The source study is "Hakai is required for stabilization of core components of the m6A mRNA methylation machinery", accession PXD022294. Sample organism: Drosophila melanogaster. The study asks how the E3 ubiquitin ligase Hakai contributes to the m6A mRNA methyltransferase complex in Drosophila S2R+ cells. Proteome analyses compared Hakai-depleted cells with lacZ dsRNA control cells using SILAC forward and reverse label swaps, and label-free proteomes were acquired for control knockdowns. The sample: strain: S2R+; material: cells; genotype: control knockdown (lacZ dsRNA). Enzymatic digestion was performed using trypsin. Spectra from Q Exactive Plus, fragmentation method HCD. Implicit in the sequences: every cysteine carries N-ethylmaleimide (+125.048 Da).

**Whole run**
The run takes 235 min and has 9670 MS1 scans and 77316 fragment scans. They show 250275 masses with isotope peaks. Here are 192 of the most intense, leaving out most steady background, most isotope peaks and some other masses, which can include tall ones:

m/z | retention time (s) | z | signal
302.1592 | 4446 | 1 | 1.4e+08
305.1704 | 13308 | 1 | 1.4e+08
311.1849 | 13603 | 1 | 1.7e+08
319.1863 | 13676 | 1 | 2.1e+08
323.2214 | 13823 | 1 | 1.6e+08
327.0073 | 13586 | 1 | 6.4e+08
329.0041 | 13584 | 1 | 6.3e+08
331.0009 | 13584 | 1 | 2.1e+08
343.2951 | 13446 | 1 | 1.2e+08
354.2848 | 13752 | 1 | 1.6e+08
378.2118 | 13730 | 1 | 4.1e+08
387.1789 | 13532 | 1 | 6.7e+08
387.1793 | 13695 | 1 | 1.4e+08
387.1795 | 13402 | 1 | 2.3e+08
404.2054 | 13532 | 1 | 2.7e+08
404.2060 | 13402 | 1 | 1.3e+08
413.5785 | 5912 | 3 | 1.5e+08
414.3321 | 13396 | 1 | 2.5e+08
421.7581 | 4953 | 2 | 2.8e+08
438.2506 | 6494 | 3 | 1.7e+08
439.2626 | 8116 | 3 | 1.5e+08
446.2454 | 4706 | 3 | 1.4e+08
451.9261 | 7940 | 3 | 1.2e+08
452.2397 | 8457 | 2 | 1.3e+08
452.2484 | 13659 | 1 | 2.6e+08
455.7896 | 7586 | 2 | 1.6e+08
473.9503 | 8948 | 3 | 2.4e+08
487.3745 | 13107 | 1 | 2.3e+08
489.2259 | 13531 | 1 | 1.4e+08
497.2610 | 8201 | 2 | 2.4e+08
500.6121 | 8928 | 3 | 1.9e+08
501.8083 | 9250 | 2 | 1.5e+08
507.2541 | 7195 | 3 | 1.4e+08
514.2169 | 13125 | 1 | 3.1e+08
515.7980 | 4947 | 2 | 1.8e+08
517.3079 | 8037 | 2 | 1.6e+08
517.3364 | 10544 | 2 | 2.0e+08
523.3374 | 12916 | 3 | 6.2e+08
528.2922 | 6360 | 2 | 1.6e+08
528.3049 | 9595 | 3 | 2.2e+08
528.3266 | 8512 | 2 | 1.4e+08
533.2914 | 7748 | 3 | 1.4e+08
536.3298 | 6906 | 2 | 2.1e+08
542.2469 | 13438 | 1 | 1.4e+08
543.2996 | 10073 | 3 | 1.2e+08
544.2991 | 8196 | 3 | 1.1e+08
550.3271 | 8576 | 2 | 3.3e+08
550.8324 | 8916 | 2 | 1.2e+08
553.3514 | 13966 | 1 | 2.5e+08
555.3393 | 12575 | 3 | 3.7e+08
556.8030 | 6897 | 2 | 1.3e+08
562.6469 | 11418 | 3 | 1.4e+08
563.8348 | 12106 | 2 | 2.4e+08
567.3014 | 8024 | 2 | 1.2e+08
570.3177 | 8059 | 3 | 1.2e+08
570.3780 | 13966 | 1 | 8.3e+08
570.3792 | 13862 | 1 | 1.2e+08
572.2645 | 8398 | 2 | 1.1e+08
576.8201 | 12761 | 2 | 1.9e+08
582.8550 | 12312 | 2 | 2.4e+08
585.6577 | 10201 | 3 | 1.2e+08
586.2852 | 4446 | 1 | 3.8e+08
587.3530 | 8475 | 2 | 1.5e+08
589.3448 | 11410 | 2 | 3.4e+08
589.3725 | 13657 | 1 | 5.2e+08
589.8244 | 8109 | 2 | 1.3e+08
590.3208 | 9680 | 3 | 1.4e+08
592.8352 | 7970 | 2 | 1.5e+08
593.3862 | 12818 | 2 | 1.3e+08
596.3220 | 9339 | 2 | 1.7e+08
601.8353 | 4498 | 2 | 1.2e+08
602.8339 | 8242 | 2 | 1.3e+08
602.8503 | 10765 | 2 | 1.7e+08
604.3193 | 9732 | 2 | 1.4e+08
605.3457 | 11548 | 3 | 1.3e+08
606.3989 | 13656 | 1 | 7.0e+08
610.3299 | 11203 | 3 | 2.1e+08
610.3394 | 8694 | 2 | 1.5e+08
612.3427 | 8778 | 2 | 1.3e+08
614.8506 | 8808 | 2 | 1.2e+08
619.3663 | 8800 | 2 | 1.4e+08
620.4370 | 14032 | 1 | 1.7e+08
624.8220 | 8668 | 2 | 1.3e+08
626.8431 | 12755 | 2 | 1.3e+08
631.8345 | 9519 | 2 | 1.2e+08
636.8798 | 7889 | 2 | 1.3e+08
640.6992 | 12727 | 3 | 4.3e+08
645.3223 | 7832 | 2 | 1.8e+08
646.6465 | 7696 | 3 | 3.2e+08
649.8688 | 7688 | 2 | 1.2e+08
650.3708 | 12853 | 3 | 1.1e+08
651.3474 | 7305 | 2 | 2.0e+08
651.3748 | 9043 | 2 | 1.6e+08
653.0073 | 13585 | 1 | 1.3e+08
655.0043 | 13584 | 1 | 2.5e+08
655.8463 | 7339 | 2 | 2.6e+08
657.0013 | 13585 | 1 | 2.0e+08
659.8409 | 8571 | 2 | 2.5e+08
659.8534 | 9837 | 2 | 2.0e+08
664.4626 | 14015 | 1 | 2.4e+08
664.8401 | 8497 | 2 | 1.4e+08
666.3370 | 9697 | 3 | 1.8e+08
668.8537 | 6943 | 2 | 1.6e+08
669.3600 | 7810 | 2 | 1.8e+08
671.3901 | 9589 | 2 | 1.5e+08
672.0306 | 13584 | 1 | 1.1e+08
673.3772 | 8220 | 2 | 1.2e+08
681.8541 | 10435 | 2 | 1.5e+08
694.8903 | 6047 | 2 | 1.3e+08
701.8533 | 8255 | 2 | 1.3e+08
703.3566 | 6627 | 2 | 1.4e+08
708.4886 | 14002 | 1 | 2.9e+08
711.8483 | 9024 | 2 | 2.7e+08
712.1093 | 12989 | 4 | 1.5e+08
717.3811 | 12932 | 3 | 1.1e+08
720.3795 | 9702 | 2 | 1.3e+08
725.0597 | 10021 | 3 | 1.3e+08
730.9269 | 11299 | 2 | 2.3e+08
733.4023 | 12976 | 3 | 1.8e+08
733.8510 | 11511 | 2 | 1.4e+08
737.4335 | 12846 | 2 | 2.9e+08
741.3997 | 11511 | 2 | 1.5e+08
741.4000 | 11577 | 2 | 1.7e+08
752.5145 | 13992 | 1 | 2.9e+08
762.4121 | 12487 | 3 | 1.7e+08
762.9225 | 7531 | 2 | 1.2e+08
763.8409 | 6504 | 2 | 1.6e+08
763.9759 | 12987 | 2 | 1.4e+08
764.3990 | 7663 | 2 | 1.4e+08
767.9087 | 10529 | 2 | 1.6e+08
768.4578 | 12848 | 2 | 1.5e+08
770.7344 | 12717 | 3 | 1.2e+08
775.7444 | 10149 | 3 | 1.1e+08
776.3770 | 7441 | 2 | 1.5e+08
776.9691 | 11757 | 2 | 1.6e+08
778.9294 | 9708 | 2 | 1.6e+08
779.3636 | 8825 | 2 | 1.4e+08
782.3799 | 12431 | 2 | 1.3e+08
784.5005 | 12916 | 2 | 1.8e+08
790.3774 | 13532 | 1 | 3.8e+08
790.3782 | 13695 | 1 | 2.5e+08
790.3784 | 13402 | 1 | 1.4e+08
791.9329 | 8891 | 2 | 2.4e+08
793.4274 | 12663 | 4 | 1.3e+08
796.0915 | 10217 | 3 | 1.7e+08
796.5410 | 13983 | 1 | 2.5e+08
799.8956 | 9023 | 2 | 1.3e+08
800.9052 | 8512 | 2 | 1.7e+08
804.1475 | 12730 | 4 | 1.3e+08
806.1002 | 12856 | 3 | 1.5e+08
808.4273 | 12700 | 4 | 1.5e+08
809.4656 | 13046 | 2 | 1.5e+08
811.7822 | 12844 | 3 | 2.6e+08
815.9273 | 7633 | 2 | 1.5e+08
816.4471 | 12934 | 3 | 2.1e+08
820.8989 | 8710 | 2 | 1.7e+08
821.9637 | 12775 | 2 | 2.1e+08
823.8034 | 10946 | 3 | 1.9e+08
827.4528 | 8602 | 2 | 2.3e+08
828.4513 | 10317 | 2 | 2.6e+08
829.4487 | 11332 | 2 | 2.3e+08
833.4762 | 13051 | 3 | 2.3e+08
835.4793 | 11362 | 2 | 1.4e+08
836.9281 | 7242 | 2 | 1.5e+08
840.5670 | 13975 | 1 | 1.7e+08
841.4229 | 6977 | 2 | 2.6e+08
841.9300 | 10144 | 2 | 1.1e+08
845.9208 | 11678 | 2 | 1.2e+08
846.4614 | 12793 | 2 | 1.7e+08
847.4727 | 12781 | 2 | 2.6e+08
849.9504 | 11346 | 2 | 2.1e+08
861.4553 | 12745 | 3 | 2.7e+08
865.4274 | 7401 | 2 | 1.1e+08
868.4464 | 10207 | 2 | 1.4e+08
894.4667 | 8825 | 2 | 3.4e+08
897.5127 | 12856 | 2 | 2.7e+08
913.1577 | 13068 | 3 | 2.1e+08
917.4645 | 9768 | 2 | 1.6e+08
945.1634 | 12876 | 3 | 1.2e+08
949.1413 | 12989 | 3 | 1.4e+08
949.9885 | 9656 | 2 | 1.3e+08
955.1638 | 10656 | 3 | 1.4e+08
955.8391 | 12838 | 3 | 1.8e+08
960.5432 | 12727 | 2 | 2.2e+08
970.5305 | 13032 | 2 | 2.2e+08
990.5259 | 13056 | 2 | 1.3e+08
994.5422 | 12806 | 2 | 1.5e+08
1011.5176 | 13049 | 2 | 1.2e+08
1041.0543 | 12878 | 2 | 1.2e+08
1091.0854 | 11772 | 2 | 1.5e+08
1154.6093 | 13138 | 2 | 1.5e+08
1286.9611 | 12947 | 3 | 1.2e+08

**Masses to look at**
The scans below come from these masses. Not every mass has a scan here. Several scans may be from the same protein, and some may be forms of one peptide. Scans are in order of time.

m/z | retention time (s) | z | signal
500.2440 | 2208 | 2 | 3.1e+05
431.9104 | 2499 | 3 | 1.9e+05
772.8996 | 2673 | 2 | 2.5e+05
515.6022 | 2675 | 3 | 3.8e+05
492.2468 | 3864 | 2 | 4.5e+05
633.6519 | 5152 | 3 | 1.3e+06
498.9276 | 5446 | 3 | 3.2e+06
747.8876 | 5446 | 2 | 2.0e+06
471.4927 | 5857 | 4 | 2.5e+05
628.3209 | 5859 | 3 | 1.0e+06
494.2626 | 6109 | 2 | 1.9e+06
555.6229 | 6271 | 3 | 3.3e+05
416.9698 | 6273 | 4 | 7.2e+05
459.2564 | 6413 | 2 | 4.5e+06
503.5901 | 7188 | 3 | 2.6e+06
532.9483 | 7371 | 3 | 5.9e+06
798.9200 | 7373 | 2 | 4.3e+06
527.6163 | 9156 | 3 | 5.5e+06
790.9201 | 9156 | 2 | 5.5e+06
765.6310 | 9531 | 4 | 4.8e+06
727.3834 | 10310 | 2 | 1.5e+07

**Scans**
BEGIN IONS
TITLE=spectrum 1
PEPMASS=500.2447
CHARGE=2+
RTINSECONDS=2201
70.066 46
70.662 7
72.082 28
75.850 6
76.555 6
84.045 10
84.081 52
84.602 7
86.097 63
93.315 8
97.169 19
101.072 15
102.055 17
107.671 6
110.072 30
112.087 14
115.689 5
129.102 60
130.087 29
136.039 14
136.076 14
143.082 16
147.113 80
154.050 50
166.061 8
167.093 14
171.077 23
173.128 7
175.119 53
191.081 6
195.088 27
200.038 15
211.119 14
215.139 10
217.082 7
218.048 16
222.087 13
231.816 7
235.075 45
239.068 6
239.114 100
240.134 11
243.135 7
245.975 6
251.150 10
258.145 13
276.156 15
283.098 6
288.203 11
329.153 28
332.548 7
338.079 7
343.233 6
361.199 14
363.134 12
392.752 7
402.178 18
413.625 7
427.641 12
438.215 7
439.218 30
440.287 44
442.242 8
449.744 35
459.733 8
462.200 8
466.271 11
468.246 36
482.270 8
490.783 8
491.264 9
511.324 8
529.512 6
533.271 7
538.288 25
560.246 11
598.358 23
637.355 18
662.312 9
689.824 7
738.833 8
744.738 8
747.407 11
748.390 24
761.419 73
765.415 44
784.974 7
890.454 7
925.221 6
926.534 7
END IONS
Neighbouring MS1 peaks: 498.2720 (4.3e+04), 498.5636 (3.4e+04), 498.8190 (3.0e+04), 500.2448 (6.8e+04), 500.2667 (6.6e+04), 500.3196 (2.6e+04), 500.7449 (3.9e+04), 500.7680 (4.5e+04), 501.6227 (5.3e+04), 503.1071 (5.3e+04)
Matches:
1. SM[+15.9949]QVVYEK 99%
Assignments: 147.113: y1, 276.156: y2, 439.218: y3, 538.288: y4, 637.355: y5, 765.415: y6, 235.075: b2, 363.134: b3, 462.200: b4, 129.102: y1-H2O, 130.087: y1-NH3, 258.145: y2-H2O, 747.407: y6-H2O, 748.390: y6-NH3, 171.077: b2-CH4SO, 468.246: precursor-CH4SO^2, 72.082: immonium V, 84.045: immonium E-H2O, 84.081: immonium K-NH3, 101.072: immonium Q, 102.055: immonium E, 136.076: immonium Y
Another precursor seems to contribute: THYSAPPVK, charge 2, m/z 500.27; its peaks: 239.114: b2, 343.233: y3, 402.178: b3, 440.287: y4, 511.324: y5, 560.246: b5, 598.358: y6, 761.419: y7

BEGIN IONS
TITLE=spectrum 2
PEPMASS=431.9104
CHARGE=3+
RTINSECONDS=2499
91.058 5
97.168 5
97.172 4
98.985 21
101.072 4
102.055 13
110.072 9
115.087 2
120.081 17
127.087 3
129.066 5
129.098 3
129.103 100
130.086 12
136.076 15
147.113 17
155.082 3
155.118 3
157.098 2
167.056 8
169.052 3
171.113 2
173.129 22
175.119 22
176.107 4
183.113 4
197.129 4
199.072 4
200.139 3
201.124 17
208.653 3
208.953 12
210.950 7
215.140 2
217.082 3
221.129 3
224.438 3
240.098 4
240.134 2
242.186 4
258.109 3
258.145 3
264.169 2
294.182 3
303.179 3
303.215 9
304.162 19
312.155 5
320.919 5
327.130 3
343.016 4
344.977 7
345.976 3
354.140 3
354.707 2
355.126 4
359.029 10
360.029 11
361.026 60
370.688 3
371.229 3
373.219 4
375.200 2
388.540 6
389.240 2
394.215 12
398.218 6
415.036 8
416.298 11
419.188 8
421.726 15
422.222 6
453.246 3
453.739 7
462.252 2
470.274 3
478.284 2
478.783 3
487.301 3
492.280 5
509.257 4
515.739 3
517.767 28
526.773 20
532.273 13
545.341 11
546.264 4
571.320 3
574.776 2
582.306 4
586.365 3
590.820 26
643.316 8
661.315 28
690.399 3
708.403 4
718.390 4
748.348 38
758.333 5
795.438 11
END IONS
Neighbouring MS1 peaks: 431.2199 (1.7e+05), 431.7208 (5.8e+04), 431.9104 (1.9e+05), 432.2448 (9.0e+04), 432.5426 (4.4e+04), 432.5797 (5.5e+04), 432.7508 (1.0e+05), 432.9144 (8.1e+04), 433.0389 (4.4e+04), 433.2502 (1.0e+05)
Matches:
1. LKEQSYEIKR 99%
Assignments: 175.119: y1, 303.215: y2, 416.298: y3, 208.653: y3^2, 545.341: y4, 708.403: y5, 354.707: y5^2, 795.438: y6, 398.218: y6^2, 462.252: y7^2, 526.773: y8^2, 590.820: y9^2, 394.215: y9^3, 242.186: b2, 371.229: b3, 200.139: y3-NH3^2, 264.169: y4-H2O^2, 690.399: y5-H2O, 453.246: y7-H2O^2, 453.739: y7-NH3^2, 517.767: y8-H2O^2, 582.306: y9-NH3^2, 101.072: immonium Q, 102.055: immonium E, 136.076: immonium Y

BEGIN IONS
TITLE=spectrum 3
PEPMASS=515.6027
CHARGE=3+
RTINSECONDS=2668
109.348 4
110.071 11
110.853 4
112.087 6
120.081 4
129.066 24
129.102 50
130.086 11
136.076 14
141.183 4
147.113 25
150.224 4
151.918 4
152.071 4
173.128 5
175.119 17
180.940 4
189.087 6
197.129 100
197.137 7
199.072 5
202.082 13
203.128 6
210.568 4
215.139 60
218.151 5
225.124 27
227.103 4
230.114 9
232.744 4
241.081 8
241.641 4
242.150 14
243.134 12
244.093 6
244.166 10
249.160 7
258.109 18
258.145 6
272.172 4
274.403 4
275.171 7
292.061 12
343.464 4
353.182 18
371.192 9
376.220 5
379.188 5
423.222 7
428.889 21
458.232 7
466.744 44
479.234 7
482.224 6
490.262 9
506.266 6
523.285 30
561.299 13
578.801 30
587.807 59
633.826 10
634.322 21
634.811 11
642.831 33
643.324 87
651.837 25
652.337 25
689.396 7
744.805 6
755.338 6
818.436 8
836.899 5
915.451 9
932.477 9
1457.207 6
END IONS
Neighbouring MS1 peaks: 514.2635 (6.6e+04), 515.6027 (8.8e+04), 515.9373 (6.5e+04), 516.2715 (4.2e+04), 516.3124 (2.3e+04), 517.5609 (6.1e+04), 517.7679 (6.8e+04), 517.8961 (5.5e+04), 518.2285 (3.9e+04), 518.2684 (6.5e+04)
Matches:
1. EIQELNEKANTQK 99%
Assignments: 147.113: y1, 275.171: y2, 376.220: y3, 490.262: y4, 561.299: y5, 689.396: y6, 818.436: y7, 932.477: y8, 466.744: y8^2, 523.285: y9^2, 587.807: y10^2, 651.837: y11^2, 243.134: b2, 371.192: b3, 129.102: y1-H2O, 130.086: y1-NH3, 258.145: y2-NH3, 915.451: y8-NH3, 458.232: y8-NH3^2, 578.801: y10-H2O^2, 642.831: y11-H2O^2, 643.324: y11-NH3^2, 225.124: b2-H2O, 353.182: b3-H2O, 482.224: b4-H2O, 215.139: a2, 230.114: TQ internal, 242.150: IQ internal, 244.093: NE internal, 258.109: QE internal, 652.337: y11^2 isotope

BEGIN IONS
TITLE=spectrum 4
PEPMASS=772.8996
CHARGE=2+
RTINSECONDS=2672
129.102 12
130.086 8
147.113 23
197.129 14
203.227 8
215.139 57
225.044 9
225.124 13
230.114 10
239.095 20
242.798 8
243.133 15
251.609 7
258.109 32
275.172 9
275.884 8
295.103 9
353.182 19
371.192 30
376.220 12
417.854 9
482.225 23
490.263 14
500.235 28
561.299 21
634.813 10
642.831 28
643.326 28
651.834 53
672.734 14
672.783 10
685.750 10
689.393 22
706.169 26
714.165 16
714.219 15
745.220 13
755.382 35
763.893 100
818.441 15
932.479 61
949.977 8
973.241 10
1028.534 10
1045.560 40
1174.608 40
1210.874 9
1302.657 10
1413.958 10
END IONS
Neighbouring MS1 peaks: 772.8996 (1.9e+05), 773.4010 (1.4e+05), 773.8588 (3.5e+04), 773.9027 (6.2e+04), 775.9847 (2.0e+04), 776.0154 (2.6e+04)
Same neutral mass as scan 3, at another charge and at about the same time. The peaks in common include that scan's y2, y3, y4, y5, y6, y7, y8 and y11^2.
Matches:
1. EIQELNEKANTQK 99%
Assignments: 147.113: y1, 275.172: y2, 376.220: y3, 490.263: y4, 561.299: y5, 689.393: y6, 818.441: y7, 932.479: y8, 1045.560: y9, 1174.608: y10, 1302.657: y11, 651.834: y11^2, 243.133: b2, 371.192: b3, 500.235: b4, 129.102: y1-H2O, 130.086: y1-NH3, 1028.534: y9-NH3, 642.831: y11-H2O^2, 643.326: y11-NH3^2, 225.124: b2-H2O, 353.182: b3-H2O, 482.225: b4-H2O, 215.139: a2, 763.893: precursor-H2O^2, 230.114: TQ internal, 258.109: QE internal

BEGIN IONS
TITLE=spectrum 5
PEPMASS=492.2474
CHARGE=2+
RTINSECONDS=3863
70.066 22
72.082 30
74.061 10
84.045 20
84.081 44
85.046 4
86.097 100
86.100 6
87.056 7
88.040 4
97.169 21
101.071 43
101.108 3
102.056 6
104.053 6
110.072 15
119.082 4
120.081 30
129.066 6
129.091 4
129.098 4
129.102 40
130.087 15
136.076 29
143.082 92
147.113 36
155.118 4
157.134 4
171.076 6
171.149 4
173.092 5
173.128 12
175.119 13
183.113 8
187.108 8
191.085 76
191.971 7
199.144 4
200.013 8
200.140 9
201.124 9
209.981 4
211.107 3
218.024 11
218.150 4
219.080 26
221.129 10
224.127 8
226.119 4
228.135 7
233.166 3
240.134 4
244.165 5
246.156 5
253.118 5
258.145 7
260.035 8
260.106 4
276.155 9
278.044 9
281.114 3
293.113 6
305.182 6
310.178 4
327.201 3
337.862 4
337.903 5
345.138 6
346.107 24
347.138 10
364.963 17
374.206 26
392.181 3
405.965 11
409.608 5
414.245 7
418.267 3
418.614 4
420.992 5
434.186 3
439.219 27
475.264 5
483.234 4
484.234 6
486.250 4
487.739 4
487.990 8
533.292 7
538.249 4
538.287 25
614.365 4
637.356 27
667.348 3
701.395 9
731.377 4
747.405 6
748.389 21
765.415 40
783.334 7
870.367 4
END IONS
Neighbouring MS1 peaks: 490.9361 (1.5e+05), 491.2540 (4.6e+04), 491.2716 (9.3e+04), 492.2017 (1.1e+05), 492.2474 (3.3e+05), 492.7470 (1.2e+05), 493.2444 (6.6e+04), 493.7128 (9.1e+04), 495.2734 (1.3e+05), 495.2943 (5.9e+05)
Against scan 1, this peptide measures about 15.99 Da lighter. Recurring here: scan 1's y1, y2, y3, y4, y5 and y6. Moved by the same mass: scan 1's b2 to 219.080, b3 to 347.138.
Matches:
1. SMQVVYEK 99%
Assignments: 147.113: y1, 276.155: y2, 439.219: y3, 538.287: y4, 637.356: y5, 765.415: y6, 219.080: b2, 347.138: b3, 129.102: y1-H2O, 130.087: y1-NH3, 258.145: y2-H2O, 310.178: y5-H2O^2, 747.405: y6-H2O, 748.389: y6-NH3, 374.206: y6-H2O^2, 191.085: a2, 327.201: QVV internal, 392.181: VYE internal, 72.082: immonium V, 84.045: immonium E-H2O, 84.081: immonium K-NH3, 101.071: immonium Q, 101.108: immonium K, 102.056: immonium E, 104.053: immonium M, 136.076: immonium Y

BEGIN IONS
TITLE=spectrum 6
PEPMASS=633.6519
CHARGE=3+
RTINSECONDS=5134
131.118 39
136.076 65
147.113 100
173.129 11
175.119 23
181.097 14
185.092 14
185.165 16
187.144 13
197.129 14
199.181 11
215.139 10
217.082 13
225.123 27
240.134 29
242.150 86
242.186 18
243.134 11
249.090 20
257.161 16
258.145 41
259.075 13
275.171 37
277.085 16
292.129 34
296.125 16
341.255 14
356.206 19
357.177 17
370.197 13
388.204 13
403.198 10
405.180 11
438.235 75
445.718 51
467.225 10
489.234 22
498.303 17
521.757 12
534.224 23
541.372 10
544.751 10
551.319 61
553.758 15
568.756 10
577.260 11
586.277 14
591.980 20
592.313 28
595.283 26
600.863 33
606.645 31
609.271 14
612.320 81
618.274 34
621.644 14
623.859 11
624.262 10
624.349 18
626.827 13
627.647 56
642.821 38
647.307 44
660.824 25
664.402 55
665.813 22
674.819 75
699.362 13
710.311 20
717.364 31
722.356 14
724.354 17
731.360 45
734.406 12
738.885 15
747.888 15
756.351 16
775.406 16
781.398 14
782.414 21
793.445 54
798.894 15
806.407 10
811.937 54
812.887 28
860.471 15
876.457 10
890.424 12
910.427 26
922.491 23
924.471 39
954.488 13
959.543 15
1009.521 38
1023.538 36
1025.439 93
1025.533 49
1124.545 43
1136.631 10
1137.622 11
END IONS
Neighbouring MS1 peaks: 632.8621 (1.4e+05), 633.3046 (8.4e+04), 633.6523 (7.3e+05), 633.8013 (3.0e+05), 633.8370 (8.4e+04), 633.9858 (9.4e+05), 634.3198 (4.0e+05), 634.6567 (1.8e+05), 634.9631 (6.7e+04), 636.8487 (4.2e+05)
Matches:
1. M[+15.9949]EKELKDSEELIYQK 99%
Assignments: 147.113: y1, 275.171: y2, 438.235: y3, 551.319: y4, 664.402: y5, 793.445: y6, 922.491: y7, 1009.521: y8, 1124.545: y9, 626.827: y10^2, 747.888: y12^2, 811.937: y13^2, 876.457: y14^2, 277.085: b2, 405.180: b3, 534.224: b4, 647.307: b5, 775.406: b6, 388.204: b6^2, 890.424: b7, 445.718: b7^2, 489.234: b8^2, 553.758: b9^2, 618.274: b10^2, 674.819: b11^2, 731.360: b12^2, 812.887: b13^2, 257.161: y2-H2O, 258.145: y2-NH3, 738.885: y12-H2O^2, 259.075: b2-H2O, 544.751: b9-H2O^2, 609.271: b10-H2O^2, 665.813: b11-H2O^2, 722.356: b12-H2O^2, 249.090: a2, 612.320: precursor-CH4SO^3, 627.647: precursor-H2O^3, 215.139: EL-CO internal, 217.082: SE internal, 225.123: EL-H2O internal, 242.186: LK internal, 243.134: EL internal, 292.129: YQ internal, 136.076: immonium Y
Another precursor seems to contribute: LQDSLDQYER, charge 2, m/z 633.80; its peaks: 175.119: y1, 242.150: b2, 357.177: b3, 467.225: y3, 595.283: y4, 710.311: y5, 910.427: y7

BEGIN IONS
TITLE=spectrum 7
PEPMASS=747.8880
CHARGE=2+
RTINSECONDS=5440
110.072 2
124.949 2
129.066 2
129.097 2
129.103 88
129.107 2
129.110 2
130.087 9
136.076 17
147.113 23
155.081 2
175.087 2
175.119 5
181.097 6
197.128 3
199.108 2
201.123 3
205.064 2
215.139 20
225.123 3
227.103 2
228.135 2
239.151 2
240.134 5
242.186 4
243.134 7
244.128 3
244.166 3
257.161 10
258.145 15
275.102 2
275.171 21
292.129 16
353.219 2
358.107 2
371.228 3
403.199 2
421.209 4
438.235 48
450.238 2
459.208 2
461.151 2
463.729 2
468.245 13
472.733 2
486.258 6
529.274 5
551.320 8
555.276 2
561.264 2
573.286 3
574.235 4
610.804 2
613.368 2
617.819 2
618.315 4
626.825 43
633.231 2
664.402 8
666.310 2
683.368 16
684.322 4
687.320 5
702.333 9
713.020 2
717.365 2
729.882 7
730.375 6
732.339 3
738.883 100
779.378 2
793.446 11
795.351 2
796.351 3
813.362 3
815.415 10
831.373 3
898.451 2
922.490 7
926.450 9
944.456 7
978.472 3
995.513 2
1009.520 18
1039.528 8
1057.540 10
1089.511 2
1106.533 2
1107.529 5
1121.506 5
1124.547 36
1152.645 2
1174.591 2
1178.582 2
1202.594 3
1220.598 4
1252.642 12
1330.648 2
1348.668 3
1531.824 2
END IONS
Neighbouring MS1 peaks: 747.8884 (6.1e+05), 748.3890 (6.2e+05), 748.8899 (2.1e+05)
Against scan 6, the neutral mass is about 404.17 Da lighter. Recurring here: that scan's y3, y4, y5, y6, y7, y8, y9 and y10^2. Shifted by that mass, divided by the ion's charge: scan 6's b5 to 243.134 (b2 here), b6 to 371.228 (b3 here), b7 to 486.258 (b4 here), b11^2 to 472.733 (b8^2 here), b12^2 to 529.274 (b9^2 here).
Matches:
1. ELKDSEELIYQK 99%
Assignments: 147.113: y1, 275.171: y2, 438.235: y3, 551.320: y4, 664.402: y5, 793.446: y6, 922.490: y7, 1009.520: y8, 1124.547: y9, 1252.642: y10, 626.825: y10^2, 683.368: y11^2, 243.134: b2, 371.228: b3, 486.258: b4, 573.286: b5, 702.333: b6, 831.373: b7, 944.456: b8, 472.733: b8^2, 1057.540: b9, 529.274: b9^2, 1220.598: b10, 610.804: b10^2, 1348.668: b11, 129.103: y1-H2O, 130.087: y1-NH3, 257.161: y2-H2O, 258.145: y2-NH3, 421.209: y3-NH3, 1106.533: y9-H2O, 1107.529: y9-NH3, 617.819: y10-H2O^2, 618.315: y10-NH3^2, 225.123: b2-H2O, 353.219: b3-H2O, 468.245: b4-H2O, 555.276: b5-H2O, 684.322: b6-H2O, 813.362: b7-H2O, 926.450: b8-H2O, 463.729: b8-H2O^2, 1039.528: b9-H2O, 1202.594: b10-H2O, 1330.648: b11-H2O, 215.139: a2, 738.883: precursor-H2O^2, 242.186: LK internal, 244.128: KD internal, 292.129: YQ internal, 459.208: SEEL internal, 461.151: DSEE internal, 136.076: immonium Y

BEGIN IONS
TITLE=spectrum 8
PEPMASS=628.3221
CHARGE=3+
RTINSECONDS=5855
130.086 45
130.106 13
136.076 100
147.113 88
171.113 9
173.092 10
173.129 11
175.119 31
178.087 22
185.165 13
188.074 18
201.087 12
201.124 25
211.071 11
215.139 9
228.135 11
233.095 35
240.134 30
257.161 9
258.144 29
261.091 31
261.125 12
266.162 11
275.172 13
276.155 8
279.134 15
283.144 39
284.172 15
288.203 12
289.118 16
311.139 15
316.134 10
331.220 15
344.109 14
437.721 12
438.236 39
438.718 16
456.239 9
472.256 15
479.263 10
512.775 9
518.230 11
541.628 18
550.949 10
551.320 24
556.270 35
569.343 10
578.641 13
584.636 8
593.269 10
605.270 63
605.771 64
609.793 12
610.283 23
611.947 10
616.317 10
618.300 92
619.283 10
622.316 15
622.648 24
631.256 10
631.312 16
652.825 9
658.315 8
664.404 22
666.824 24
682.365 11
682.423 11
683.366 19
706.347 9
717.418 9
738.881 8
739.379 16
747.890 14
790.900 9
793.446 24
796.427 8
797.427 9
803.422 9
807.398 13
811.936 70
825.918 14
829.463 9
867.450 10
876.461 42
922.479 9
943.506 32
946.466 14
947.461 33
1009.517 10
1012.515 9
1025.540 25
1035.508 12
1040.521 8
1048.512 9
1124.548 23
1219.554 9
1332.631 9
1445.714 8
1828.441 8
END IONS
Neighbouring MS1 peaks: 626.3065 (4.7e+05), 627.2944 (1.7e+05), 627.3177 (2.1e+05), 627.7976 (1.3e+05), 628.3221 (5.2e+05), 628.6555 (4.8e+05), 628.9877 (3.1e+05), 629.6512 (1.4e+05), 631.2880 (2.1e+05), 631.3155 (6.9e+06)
Relative to scan 6, the neutral mass is about 15.99 Da lighter. The peaks in common include scan 6's y4, y5, y6, y8, y9, y12^2, y13^2 and y14^2. Shifted by that mass, divided by the ion's charge: that scan's b2 to 261.091, b4 to 518.230, b5 to 631.312, b7^2 to 437.721, b10^2 to 610.283.
Matches:
1. MEKELKDSEELIYQK 99%
Assignments: 147.113: y1, 275.172: y2, 438.236: y3, 551.320: y4, 664.404: y5, 793.446: y6, 1009.517: y8, 1124.548: y9, 683.366: y11^2, 747.890: y12^2, 811.936: y13^2, 541.628: y13^3, 876.461: y14^2, 261.091: b2, 518.230: b4, 631.312: b5, 437.721: b7^2, 1219.554: b10, 610.283: b10^2, 1332.631: b11, 666.824: b11^2, 1445.714: b12, 130.086: y1-NH3, 257.161: y2-H2O, 258.144: y2-NH3, 738.881: y12-H2O^2, 739.379: y12-NH3^2, 803.422: y13-NH3^2, 867.450: y14-H2O^2, 658.315: b11-NH3^2, 233.095: a2, 622.316: precursor-H2O^3, 622.648: precursor-NH3^3, 136.076: immonium Y

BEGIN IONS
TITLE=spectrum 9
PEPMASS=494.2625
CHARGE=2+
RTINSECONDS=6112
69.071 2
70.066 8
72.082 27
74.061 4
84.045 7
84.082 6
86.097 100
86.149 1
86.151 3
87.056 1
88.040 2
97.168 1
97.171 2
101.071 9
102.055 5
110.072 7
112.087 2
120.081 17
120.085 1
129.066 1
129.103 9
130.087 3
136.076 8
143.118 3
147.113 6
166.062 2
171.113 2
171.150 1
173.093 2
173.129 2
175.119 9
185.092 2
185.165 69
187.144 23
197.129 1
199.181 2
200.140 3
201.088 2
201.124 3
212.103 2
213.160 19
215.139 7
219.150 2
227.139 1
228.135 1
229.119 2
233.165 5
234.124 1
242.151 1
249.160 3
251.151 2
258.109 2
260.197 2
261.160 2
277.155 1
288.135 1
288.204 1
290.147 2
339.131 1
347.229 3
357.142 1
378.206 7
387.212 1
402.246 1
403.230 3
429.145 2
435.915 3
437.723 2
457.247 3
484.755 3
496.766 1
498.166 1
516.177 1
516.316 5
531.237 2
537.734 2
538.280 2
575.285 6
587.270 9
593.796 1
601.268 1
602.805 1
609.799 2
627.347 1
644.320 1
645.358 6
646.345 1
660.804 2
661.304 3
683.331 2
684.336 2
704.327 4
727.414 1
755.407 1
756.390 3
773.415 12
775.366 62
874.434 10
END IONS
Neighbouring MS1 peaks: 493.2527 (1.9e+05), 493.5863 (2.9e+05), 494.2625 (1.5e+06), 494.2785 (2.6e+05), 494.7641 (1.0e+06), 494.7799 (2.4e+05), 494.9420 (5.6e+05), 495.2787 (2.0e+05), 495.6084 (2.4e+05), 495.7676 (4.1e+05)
Matches:
1. LVAECSLK 99%
Assignments: 147.113: y1, 260.197: y2, 347.229: y3, 575.285: y4, 704.327: y5, 775.366: y6, 874.434: y7, 437.723: y7^2, 213.160: b2, 129.103: y1-H2O, 130.087: y1-NH3, 185.165: a2, 143.118: VA-CO internal, 171.113: VA internal, 173.093: AE-CO internal, 173.129: SL-CO internal, 201.088: AE internal, 201.124: SL internal, 429.145: AEC internal, 516.177: AECS internal, 72.082: immonium V, 84.045: immonium E-H2O, 84.082: immonium K-NH3, 86.097: immonium L/I, 102.055: immonium E

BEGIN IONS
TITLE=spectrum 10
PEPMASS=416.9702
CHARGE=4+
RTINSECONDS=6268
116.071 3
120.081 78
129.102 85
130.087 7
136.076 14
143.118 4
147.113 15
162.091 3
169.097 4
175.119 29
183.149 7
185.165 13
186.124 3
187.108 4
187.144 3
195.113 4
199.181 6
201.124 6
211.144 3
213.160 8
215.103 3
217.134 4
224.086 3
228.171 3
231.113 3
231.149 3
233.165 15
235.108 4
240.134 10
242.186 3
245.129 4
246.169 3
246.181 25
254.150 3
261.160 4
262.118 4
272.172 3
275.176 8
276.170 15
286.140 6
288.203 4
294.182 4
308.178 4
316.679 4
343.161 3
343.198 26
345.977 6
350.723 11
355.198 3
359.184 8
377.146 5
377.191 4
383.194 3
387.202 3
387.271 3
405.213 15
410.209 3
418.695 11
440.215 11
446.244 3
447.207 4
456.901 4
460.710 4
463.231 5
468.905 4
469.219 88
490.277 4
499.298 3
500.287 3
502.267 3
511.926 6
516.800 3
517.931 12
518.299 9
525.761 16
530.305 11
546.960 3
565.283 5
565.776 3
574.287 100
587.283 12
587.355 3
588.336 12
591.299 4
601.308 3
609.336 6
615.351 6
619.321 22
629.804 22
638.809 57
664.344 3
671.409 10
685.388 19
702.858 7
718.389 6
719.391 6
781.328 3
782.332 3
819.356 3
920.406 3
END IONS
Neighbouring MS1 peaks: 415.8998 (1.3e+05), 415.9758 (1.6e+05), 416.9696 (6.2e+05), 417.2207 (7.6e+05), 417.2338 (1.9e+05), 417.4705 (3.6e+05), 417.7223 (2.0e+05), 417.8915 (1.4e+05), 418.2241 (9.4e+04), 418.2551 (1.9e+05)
Matches:
1. LFKEPITCNYRR 99%
Assignments: 175.119: y1, 418.695: y5^2, 469.219: y6^2, 525.761: y7^2, 574.287: y8^2, 383.194: y8^3, 638.809: y9^2, 702.858: y10^2, 468.905: y10^3, 517.931: y11^3, 261.160: b2, 518.299: b4, 615.351: b5, 308.178: b5^2, 591.299: y4-NH3, 819.356: y5-NH3, 920.406: y6-NH3, 460.710: y6-NH3^2, 565.283: y8-H2O^2, 565.776: y8-NH3^2, 629.804: y9-H2O^2, 186.124: b3-H2O^2, 500.287: b4-H2O, 233.165: a2, 587.355: a5, 183.149: PI-CO internal, 211.144: PI internal, 276.170: FK internal, 355.198: KEP internal, 387.202: FKE-H2O internal, 405.213: FKE internal, 502.267: FKEP internal, 120.081: immonium F, 136.076: immonium Y

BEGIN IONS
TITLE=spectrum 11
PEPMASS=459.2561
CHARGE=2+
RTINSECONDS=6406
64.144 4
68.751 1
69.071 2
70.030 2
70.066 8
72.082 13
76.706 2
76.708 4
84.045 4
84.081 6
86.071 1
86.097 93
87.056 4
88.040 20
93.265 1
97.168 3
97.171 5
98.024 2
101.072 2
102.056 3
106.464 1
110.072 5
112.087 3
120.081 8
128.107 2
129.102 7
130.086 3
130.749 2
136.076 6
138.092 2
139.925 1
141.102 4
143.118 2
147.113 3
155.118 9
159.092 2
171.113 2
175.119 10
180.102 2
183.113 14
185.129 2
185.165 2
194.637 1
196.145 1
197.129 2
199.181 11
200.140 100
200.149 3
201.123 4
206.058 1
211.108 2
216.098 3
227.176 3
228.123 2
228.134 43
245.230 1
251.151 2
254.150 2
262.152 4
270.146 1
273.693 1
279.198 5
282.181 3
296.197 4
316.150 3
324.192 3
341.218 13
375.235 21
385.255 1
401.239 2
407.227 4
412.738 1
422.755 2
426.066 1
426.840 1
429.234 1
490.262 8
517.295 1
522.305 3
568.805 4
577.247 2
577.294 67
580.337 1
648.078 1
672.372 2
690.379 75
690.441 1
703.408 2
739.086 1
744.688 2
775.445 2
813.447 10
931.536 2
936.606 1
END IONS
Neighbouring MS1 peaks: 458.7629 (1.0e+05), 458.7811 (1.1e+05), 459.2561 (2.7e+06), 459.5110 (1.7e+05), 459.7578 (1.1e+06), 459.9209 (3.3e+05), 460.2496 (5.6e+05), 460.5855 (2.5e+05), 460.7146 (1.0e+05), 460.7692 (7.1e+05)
Matches:
1. NLISDISR 99%
Assignments: 175.119: y1, 262.152: y2, 375.235: y3, 490.262: y4, 577.294: y5, 690.379: y6, 228.134: b2, 341.218: b3, 672.372: y6-H2O, 211.108: b2-NH3, 324.192: b3-NH3, 87.056: a1, 200.140: a2, 183.113: IS-H2O internal, 199.181: LI-CO internal, 201.123: IS internal, 227.176: LI internal, 316.150: ISD internal, 429.234: LISD internal, 86.097: immonium L/I, 88.040: immonium D, 112.087: immonium R-NH3

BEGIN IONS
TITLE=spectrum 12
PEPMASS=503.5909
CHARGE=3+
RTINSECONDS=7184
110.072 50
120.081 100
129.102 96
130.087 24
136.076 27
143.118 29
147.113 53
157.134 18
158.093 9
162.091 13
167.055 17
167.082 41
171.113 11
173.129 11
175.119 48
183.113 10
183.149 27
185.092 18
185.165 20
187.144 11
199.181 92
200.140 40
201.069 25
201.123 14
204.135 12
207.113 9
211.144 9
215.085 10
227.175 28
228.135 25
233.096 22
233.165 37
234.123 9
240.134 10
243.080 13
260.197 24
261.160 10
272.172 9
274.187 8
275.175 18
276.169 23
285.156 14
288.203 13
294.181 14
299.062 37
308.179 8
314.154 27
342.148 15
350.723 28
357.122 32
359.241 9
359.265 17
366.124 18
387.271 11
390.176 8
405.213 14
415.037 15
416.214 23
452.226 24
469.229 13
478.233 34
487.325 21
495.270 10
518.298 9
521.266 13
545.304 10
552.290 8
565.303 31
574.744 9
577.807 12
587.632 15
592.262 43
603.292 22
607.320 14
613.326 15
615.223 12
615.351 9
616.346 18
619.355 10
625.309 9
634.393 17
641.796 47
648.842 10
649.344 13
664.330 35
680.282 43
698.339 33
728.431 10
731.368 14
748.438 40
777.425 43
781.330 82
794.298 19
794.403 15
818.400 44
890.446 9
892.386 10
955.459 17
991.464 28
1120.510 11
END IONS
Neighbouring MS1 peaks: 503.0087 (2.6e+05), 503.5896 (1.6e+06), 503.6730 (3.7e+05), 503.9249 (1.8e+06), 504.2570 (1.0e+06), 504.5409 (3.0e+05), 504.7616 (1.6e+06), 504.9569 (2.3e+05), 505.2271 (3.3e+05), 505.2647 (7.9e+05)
Compared with scan 10, the neutral mass is about 156.10 Da lighter. The peaks in common include scan 10's b2, b4, b5, b5^2 and y1.
Matches:
1. LFKEPITCNYR 99%
Assignments: 175.119: y1, 452.226: y3, 680.282: y4, 781.330: y5, 991.464: y7, 1120.510: y8, 698.339: y10^2, 261.160: b2, 518.298: b4, 615.351: b5, 308.179: b5^2, 728.431: b6, 158.093: y1-NH3, 233.165: a2, 405.213: FKE internal, 120.081: immonium F, 136.076: immonium Y

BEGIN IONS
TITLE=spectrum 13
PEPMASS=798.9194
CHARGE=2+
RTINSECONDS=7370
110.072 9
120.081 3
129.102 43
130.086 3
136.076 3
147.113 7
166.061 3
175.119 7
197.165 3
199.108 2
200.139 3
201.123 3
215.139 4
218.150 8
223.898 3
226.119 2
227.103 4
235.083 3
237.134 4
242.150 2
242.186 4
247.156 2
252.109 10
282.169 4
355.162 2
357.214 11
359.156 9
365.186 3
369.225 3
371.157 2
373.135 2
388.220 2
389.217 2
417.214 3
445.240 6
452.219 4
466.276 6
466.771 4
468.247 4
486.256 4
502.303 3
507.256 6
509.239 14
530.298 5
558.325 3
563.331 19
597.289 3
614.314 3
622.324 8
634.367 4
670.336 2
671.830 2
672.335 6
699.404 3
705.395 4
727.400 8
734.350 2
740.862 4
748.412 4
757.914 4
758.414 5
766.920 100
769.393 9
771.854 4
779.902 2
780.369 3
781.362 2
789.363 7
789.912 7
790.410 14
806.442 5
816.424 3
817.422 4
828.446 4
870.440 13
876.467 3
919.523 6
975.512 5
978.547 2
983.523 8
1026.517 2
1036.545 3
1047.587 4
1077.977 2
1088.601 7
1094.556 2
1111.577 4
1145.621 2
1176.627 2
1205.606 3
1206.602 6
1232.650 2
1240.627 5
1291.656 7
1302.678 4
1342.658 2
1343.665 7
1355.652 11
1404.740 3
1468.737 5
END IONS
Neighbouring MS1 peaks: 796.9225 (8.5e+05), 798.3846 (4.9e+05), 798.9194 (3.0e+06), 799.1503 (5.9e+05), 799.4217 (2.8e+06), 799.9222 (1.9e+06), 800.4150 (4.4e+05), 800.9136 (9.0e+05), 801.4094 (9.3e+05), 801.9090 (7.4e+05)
Matches:
1. KLDEQLTFLGSM[+15.9949]AK 99%
Assignments: 147.113: y1, 218.150: y2, 365.186: y3, 452.219: y4, 509.239: y5, 622.324: y6, 769.393: y7, 870.440: y8, 983.523: y9, 1111.577: y10, 1240.627: y11, 1355.652: y12, 1468.737: y13, 242.186: b2, 357.214: b3, 486.256: b4, 614.314: b5, 727.400: b6, 828.446: b7, 975.512: b8, 1088.601: b9, 1145.621: b10, 1232.650: b11, 129.102: y1-H2O, 130.086: y1-NH3, 200.139: y2-H2O, 201.123: y2-NH3, 388.220: y4-CH4SO, 445.240: y5-CH4SO, 558.325: y6-CH4SO, 705.395: y7-CH4SO, 806.442: y8-CH4SO, 919.523: y9-CH4SO, 1047.587: y10-CH4SO, 1094.556: y10-NH3, 1176.627: y11-CH4SO, 1291.656: y12-CH4SO, 1404.740: y13-CH4SO, 468.247: b4-H2O, 597.289: b5-NH3, 699.404: a6, 766.920: precursor-CH4SO^2, 789.912: precursor-H2O^2, 790.410: precursor-NH3^2, 373.135: DEQ internal, 120.081: immonium F

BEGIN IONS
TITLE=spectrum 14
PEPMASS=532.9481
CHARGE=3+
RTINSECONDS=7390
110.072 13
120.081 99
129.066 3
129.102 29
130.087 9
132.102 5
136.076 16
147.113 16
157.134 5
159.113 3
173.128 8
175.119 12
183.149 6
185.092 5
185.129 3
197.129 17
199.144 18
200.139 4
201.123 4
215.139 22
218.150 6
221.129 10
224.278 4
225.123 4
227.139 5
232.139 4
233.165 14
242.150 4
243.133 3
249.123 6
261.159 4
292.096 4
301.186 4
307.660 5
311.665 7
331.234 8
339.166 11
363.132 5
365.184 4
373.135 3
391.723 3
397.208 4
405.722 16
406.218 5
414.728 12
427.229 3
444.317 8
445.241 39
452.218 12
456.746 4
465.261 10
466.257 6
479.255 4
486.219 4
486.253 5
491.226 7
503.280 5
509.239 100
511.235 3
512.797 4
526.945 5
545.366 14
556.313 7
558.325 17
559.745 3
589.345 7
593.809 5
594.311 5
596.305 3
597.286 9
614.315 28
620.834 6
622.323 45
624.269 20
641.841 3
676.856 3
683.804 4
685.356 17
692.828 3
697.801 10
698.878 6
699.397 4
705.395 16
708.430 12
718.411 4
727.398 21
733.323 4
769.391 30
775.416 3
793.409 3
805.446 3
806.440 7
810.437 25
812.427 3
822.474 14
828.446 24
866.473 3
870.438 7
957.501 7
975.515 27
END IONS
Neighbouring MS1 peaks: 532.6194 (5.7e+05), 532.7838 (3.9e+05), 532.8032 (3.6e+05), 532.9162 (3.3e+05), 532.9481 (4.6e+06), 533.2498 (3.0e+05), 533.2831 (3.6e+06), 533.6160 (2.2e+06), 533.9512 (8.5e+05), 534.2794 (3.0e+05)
Same neutral mass as scan 13, in a different charge state and at about the same time. Recurring here: scan 13's y1, y2, y3, y4, y5, y6, y7 and y8.
Matches:
1. KLDEQLTFLGSM[+15.9949]AK 99%
Assignments: 147.113: y1, 218.150: y2, 365.184: y3, 452.218: y4, 509.239: y5, 622.323: y6, 311.665: y6^2, 769.391: y7, 870.438: y8, 486.253: b4, 614.315: b5, 307.660: b5^2, 727.398: b6, 828.446: b7, 414.728: b7^2, 975.515: b8, 129.102: y1-H2O, 130.087: y1-NH3, 200.139: y2-H2O, 201.123: y2-NH3, 301.186: y3-CH4SO, 445.241: y5-CH4SO, 491.226: y5-H2O, 558.325: y6-CH4SO, 705.395: y7-CH4SO, 806.440: y8-CH4SO, 596.305: b5-H2O, 597.286: b5-NH3, 810.437: b7-H2O, 405.722: b7-H2O^2, 957.501: b8-H2O, 479.255: b8-H2O^2, 526.945: precursor-H2O^3, 197.129: LT-H2O internal, 215.139: LT internal, 221.129: TF-CO internal, 233.165: FL-CO internal, 242.150: QL internal, 249.123: TF internal, 261.159: FL internal, 292.096: GSM[+15.9949] internal, 363.132: GSM[+15.9949]A internal, 373.135: DEQ internal, 486.219: LDEQ internal, 120.081: immonium F

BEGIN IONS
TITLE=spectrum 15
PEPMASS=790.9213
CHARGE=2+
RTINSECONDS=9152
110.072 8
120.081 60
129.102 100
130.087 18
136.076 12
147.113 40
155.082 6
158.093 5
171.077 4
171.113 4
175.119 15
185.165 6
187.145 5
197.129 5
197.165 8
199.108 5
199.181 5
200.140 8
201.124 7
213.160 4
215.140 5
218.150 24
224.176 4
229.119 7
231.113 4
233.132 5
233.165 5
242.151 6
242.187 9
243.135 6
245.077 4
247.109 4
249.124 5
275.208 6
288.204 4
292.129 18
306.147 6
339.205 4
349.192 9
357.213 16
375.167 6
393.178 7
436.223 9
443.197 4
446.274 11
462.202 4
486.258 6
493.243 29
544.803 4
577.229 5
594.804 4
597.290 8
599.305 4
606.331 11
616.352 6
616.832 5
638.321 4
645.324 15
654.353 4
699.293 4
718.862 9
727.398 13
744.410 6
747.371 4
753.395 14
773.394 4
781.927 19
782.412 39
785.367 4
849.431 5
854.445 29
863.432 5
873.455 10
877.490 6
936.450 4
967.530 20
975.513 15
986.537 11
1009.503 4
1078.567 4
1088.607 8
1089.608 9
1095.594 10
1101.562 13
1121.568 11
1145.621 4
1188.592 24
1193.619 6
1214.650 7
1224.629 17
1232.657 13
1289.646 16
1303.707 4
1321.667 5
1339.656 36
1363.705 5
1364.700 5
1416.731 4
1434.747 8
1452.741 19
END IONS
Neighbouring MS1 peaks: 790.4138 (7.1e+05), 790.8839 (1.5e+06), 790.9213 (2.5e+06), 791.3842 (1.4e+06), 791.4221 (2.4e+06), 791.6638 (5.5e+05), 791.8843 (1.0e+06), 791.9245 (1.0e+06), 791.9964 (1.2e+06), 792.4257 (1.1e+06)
Against scan 14, this peptide measures about 15.99 Da lighter. The peaks in common include that scan's b4, b6, b8, y1 and y2. Shifted by that mass: that scan's y3 to 349.192, y4 to 436.223, y5 to 493.243, y6 to 606.331, y7 to 753.395.
Matches:
1. KLDEQLTFLGSMAK 99%
Assignments: 147.113: y1, 218.150: y2, 349.192: y3, 436.223: y4, 493.243: y5, 606.331: y6, 753.395: y7, 854.445: y8, 967.530: y9, 1095.594: y10, 1224.629: y11, 1339.656: y12, 1452.741: y13, 242.187: b2, 357.213: b3, 486.258: b4, 727.398: b6, 975.513: b8, 1088.607: b9, 544.803: b9^2, 1145.621: b10, 1232.657: b11, 616.832: b11^2, 1363.705: b12, 1434.747: b13, 129.102: y1-H2O, 130.087: y1-NH3, 200.140: y2-H2O, 201.124: y2-NH3, 1078.567: y10-NH3, 1321.667: y12-H2O, 224.176: b2-H2O, 339.205: b3-H2O, 597.290: b5-NH3, 1214.650: b11-H2O, 1416.731: b13-H2O, 781.927: precursor-H2O^2, 782.412: precursor-NH3^2, 171.113: LG internal, 187.145: LT-CO internal, 197.129: LT-H2O internal, 215.140: LT internal, 229.119: LD internal, 231.113: TF-H2O internal, 242.151: QL internal, 245.077: DE internal, 249.124: TF internal, 120.081: immonium F, 1089.608: b9 isotope, 1364.700: b12 isotope
Another precursor seems to contribute: SGFTSDLEQCLKK, charge 2, m/z 790.89; its peaks: 275.208: y2, 292.129: b3, 393.178: b4, 616.352: y4, 744.410: y5, 873.455: y6, 986.537: y7, 1101.562: y8, 1188.592: y9, 1289.646: y10

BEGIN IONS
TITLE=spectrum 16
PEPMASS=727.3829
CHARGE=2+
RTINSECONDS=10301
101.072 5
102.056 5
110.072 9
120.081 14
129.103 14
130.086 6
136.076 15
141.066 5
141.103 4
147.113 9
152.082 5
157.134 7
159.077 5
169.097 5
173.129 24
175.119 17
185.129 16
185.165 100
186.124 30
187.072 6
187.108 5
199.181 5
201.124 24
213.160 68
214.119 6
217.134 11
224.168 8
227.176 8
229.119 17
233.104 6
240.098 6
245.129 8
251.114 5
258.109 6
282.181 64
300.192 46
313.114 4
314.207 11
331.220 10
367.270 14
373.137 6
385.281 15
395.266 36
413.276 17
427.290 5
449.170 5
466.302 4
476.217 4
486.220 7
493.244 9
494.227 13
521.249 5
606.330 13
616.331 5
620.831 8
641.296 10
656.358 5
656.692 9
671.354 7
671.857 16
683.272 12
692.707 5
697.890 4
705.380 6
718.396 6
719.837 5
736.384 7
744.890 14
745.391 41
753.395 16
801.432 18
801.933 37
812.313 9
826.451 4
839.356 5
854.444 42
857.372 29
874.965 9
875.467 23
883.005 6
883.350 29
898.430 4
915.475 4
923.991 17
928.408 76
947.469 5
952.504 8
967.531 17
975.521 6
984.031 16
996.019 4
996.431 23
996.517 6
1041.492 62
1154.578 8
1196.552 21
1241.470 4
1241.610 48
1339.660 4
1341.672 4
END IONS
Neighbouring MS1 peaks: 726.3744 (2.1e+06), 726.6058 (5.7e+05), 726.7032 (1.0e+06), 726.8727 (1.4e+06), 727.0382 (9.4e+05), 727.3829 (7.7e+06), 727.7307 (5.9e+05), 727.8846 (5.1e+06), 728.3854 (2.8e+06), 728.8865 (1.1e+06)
Matches:
1. LDEQLTFLGSMAK at M+1 90%
Assignments: 147.113: y1, 493.244: y5, 606.330: y6, 753.395: y7, 854.444: y8, 967.531: y9, 1339.660: y12, 229.119: b2, 486.220: b4, 129.103: y1-H2O, 130.086: y1-NH3, 476.217: y5-NH3, 201.124: a2, 101.072: immonium Q, 102.056: immonium E, 120.081: immonium F

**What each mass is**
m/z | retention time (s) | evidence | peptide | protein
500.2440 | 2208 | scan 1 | SM[+15.9949]QVVYEK | rad50
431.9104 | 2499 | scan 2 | LKEQSYEIKR | rad50
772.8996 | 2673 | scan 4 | EIQELNEKANTQK | rad50
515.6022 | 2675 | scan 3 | EIQELNEKANTQK | rad50
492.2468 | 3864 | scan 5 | SMQVVYEK | rad50
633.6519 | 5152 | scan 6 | M[+15.9949]EKELKDSEELIYQK | rad50
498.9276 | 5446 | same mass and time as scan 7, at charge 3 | ELKDSEELIYQK | rad50
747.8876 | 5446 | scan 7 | ELKDSEELIYQK | rad50
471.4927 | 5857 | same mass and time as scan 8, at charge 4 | MEKELKDSEELIYQK | rad50
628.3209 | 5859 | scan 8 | MEKELKDSEELIYQK | rad50
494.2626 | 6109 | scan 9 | LVAECSLK | rad50
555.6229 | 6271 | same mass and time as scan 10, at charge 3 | LFKEPITCNYRR | rad50
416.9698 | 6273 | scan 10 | LFKEPITCNYRR | rad50
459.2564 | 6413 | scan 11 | NLISDISR | rad50
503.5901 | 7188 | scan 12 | LFKEPITCNYR | rad50
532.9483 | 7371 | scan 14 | KLDEQLTFLGSM[+15.9949]AK | rad50
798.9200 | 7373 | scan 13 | KLDEQLTFLGSM[+15.9949]AK | rad50
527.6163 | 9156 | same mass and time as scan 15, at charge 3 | KLDEQLTFLGSMAK | rad50
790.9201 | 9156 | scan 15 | KLDEQLTFLGSMAK | rad50
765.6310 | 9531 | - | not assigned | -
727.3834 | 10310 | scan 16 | LDEQLTFLGSMAK at M+1 | rad50

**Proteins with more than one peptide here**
- Scans 1, 2, 3, 4, 5, 6, 7, 8, 9, 10, 11, 12, 13, 14, 15 and 16: 11 peptides of DNA repair protein RAD50 (rad50, Q9W252). These scans cover residues 527-548, 573-592, 596-618 and 620-642 of its 1318 residues.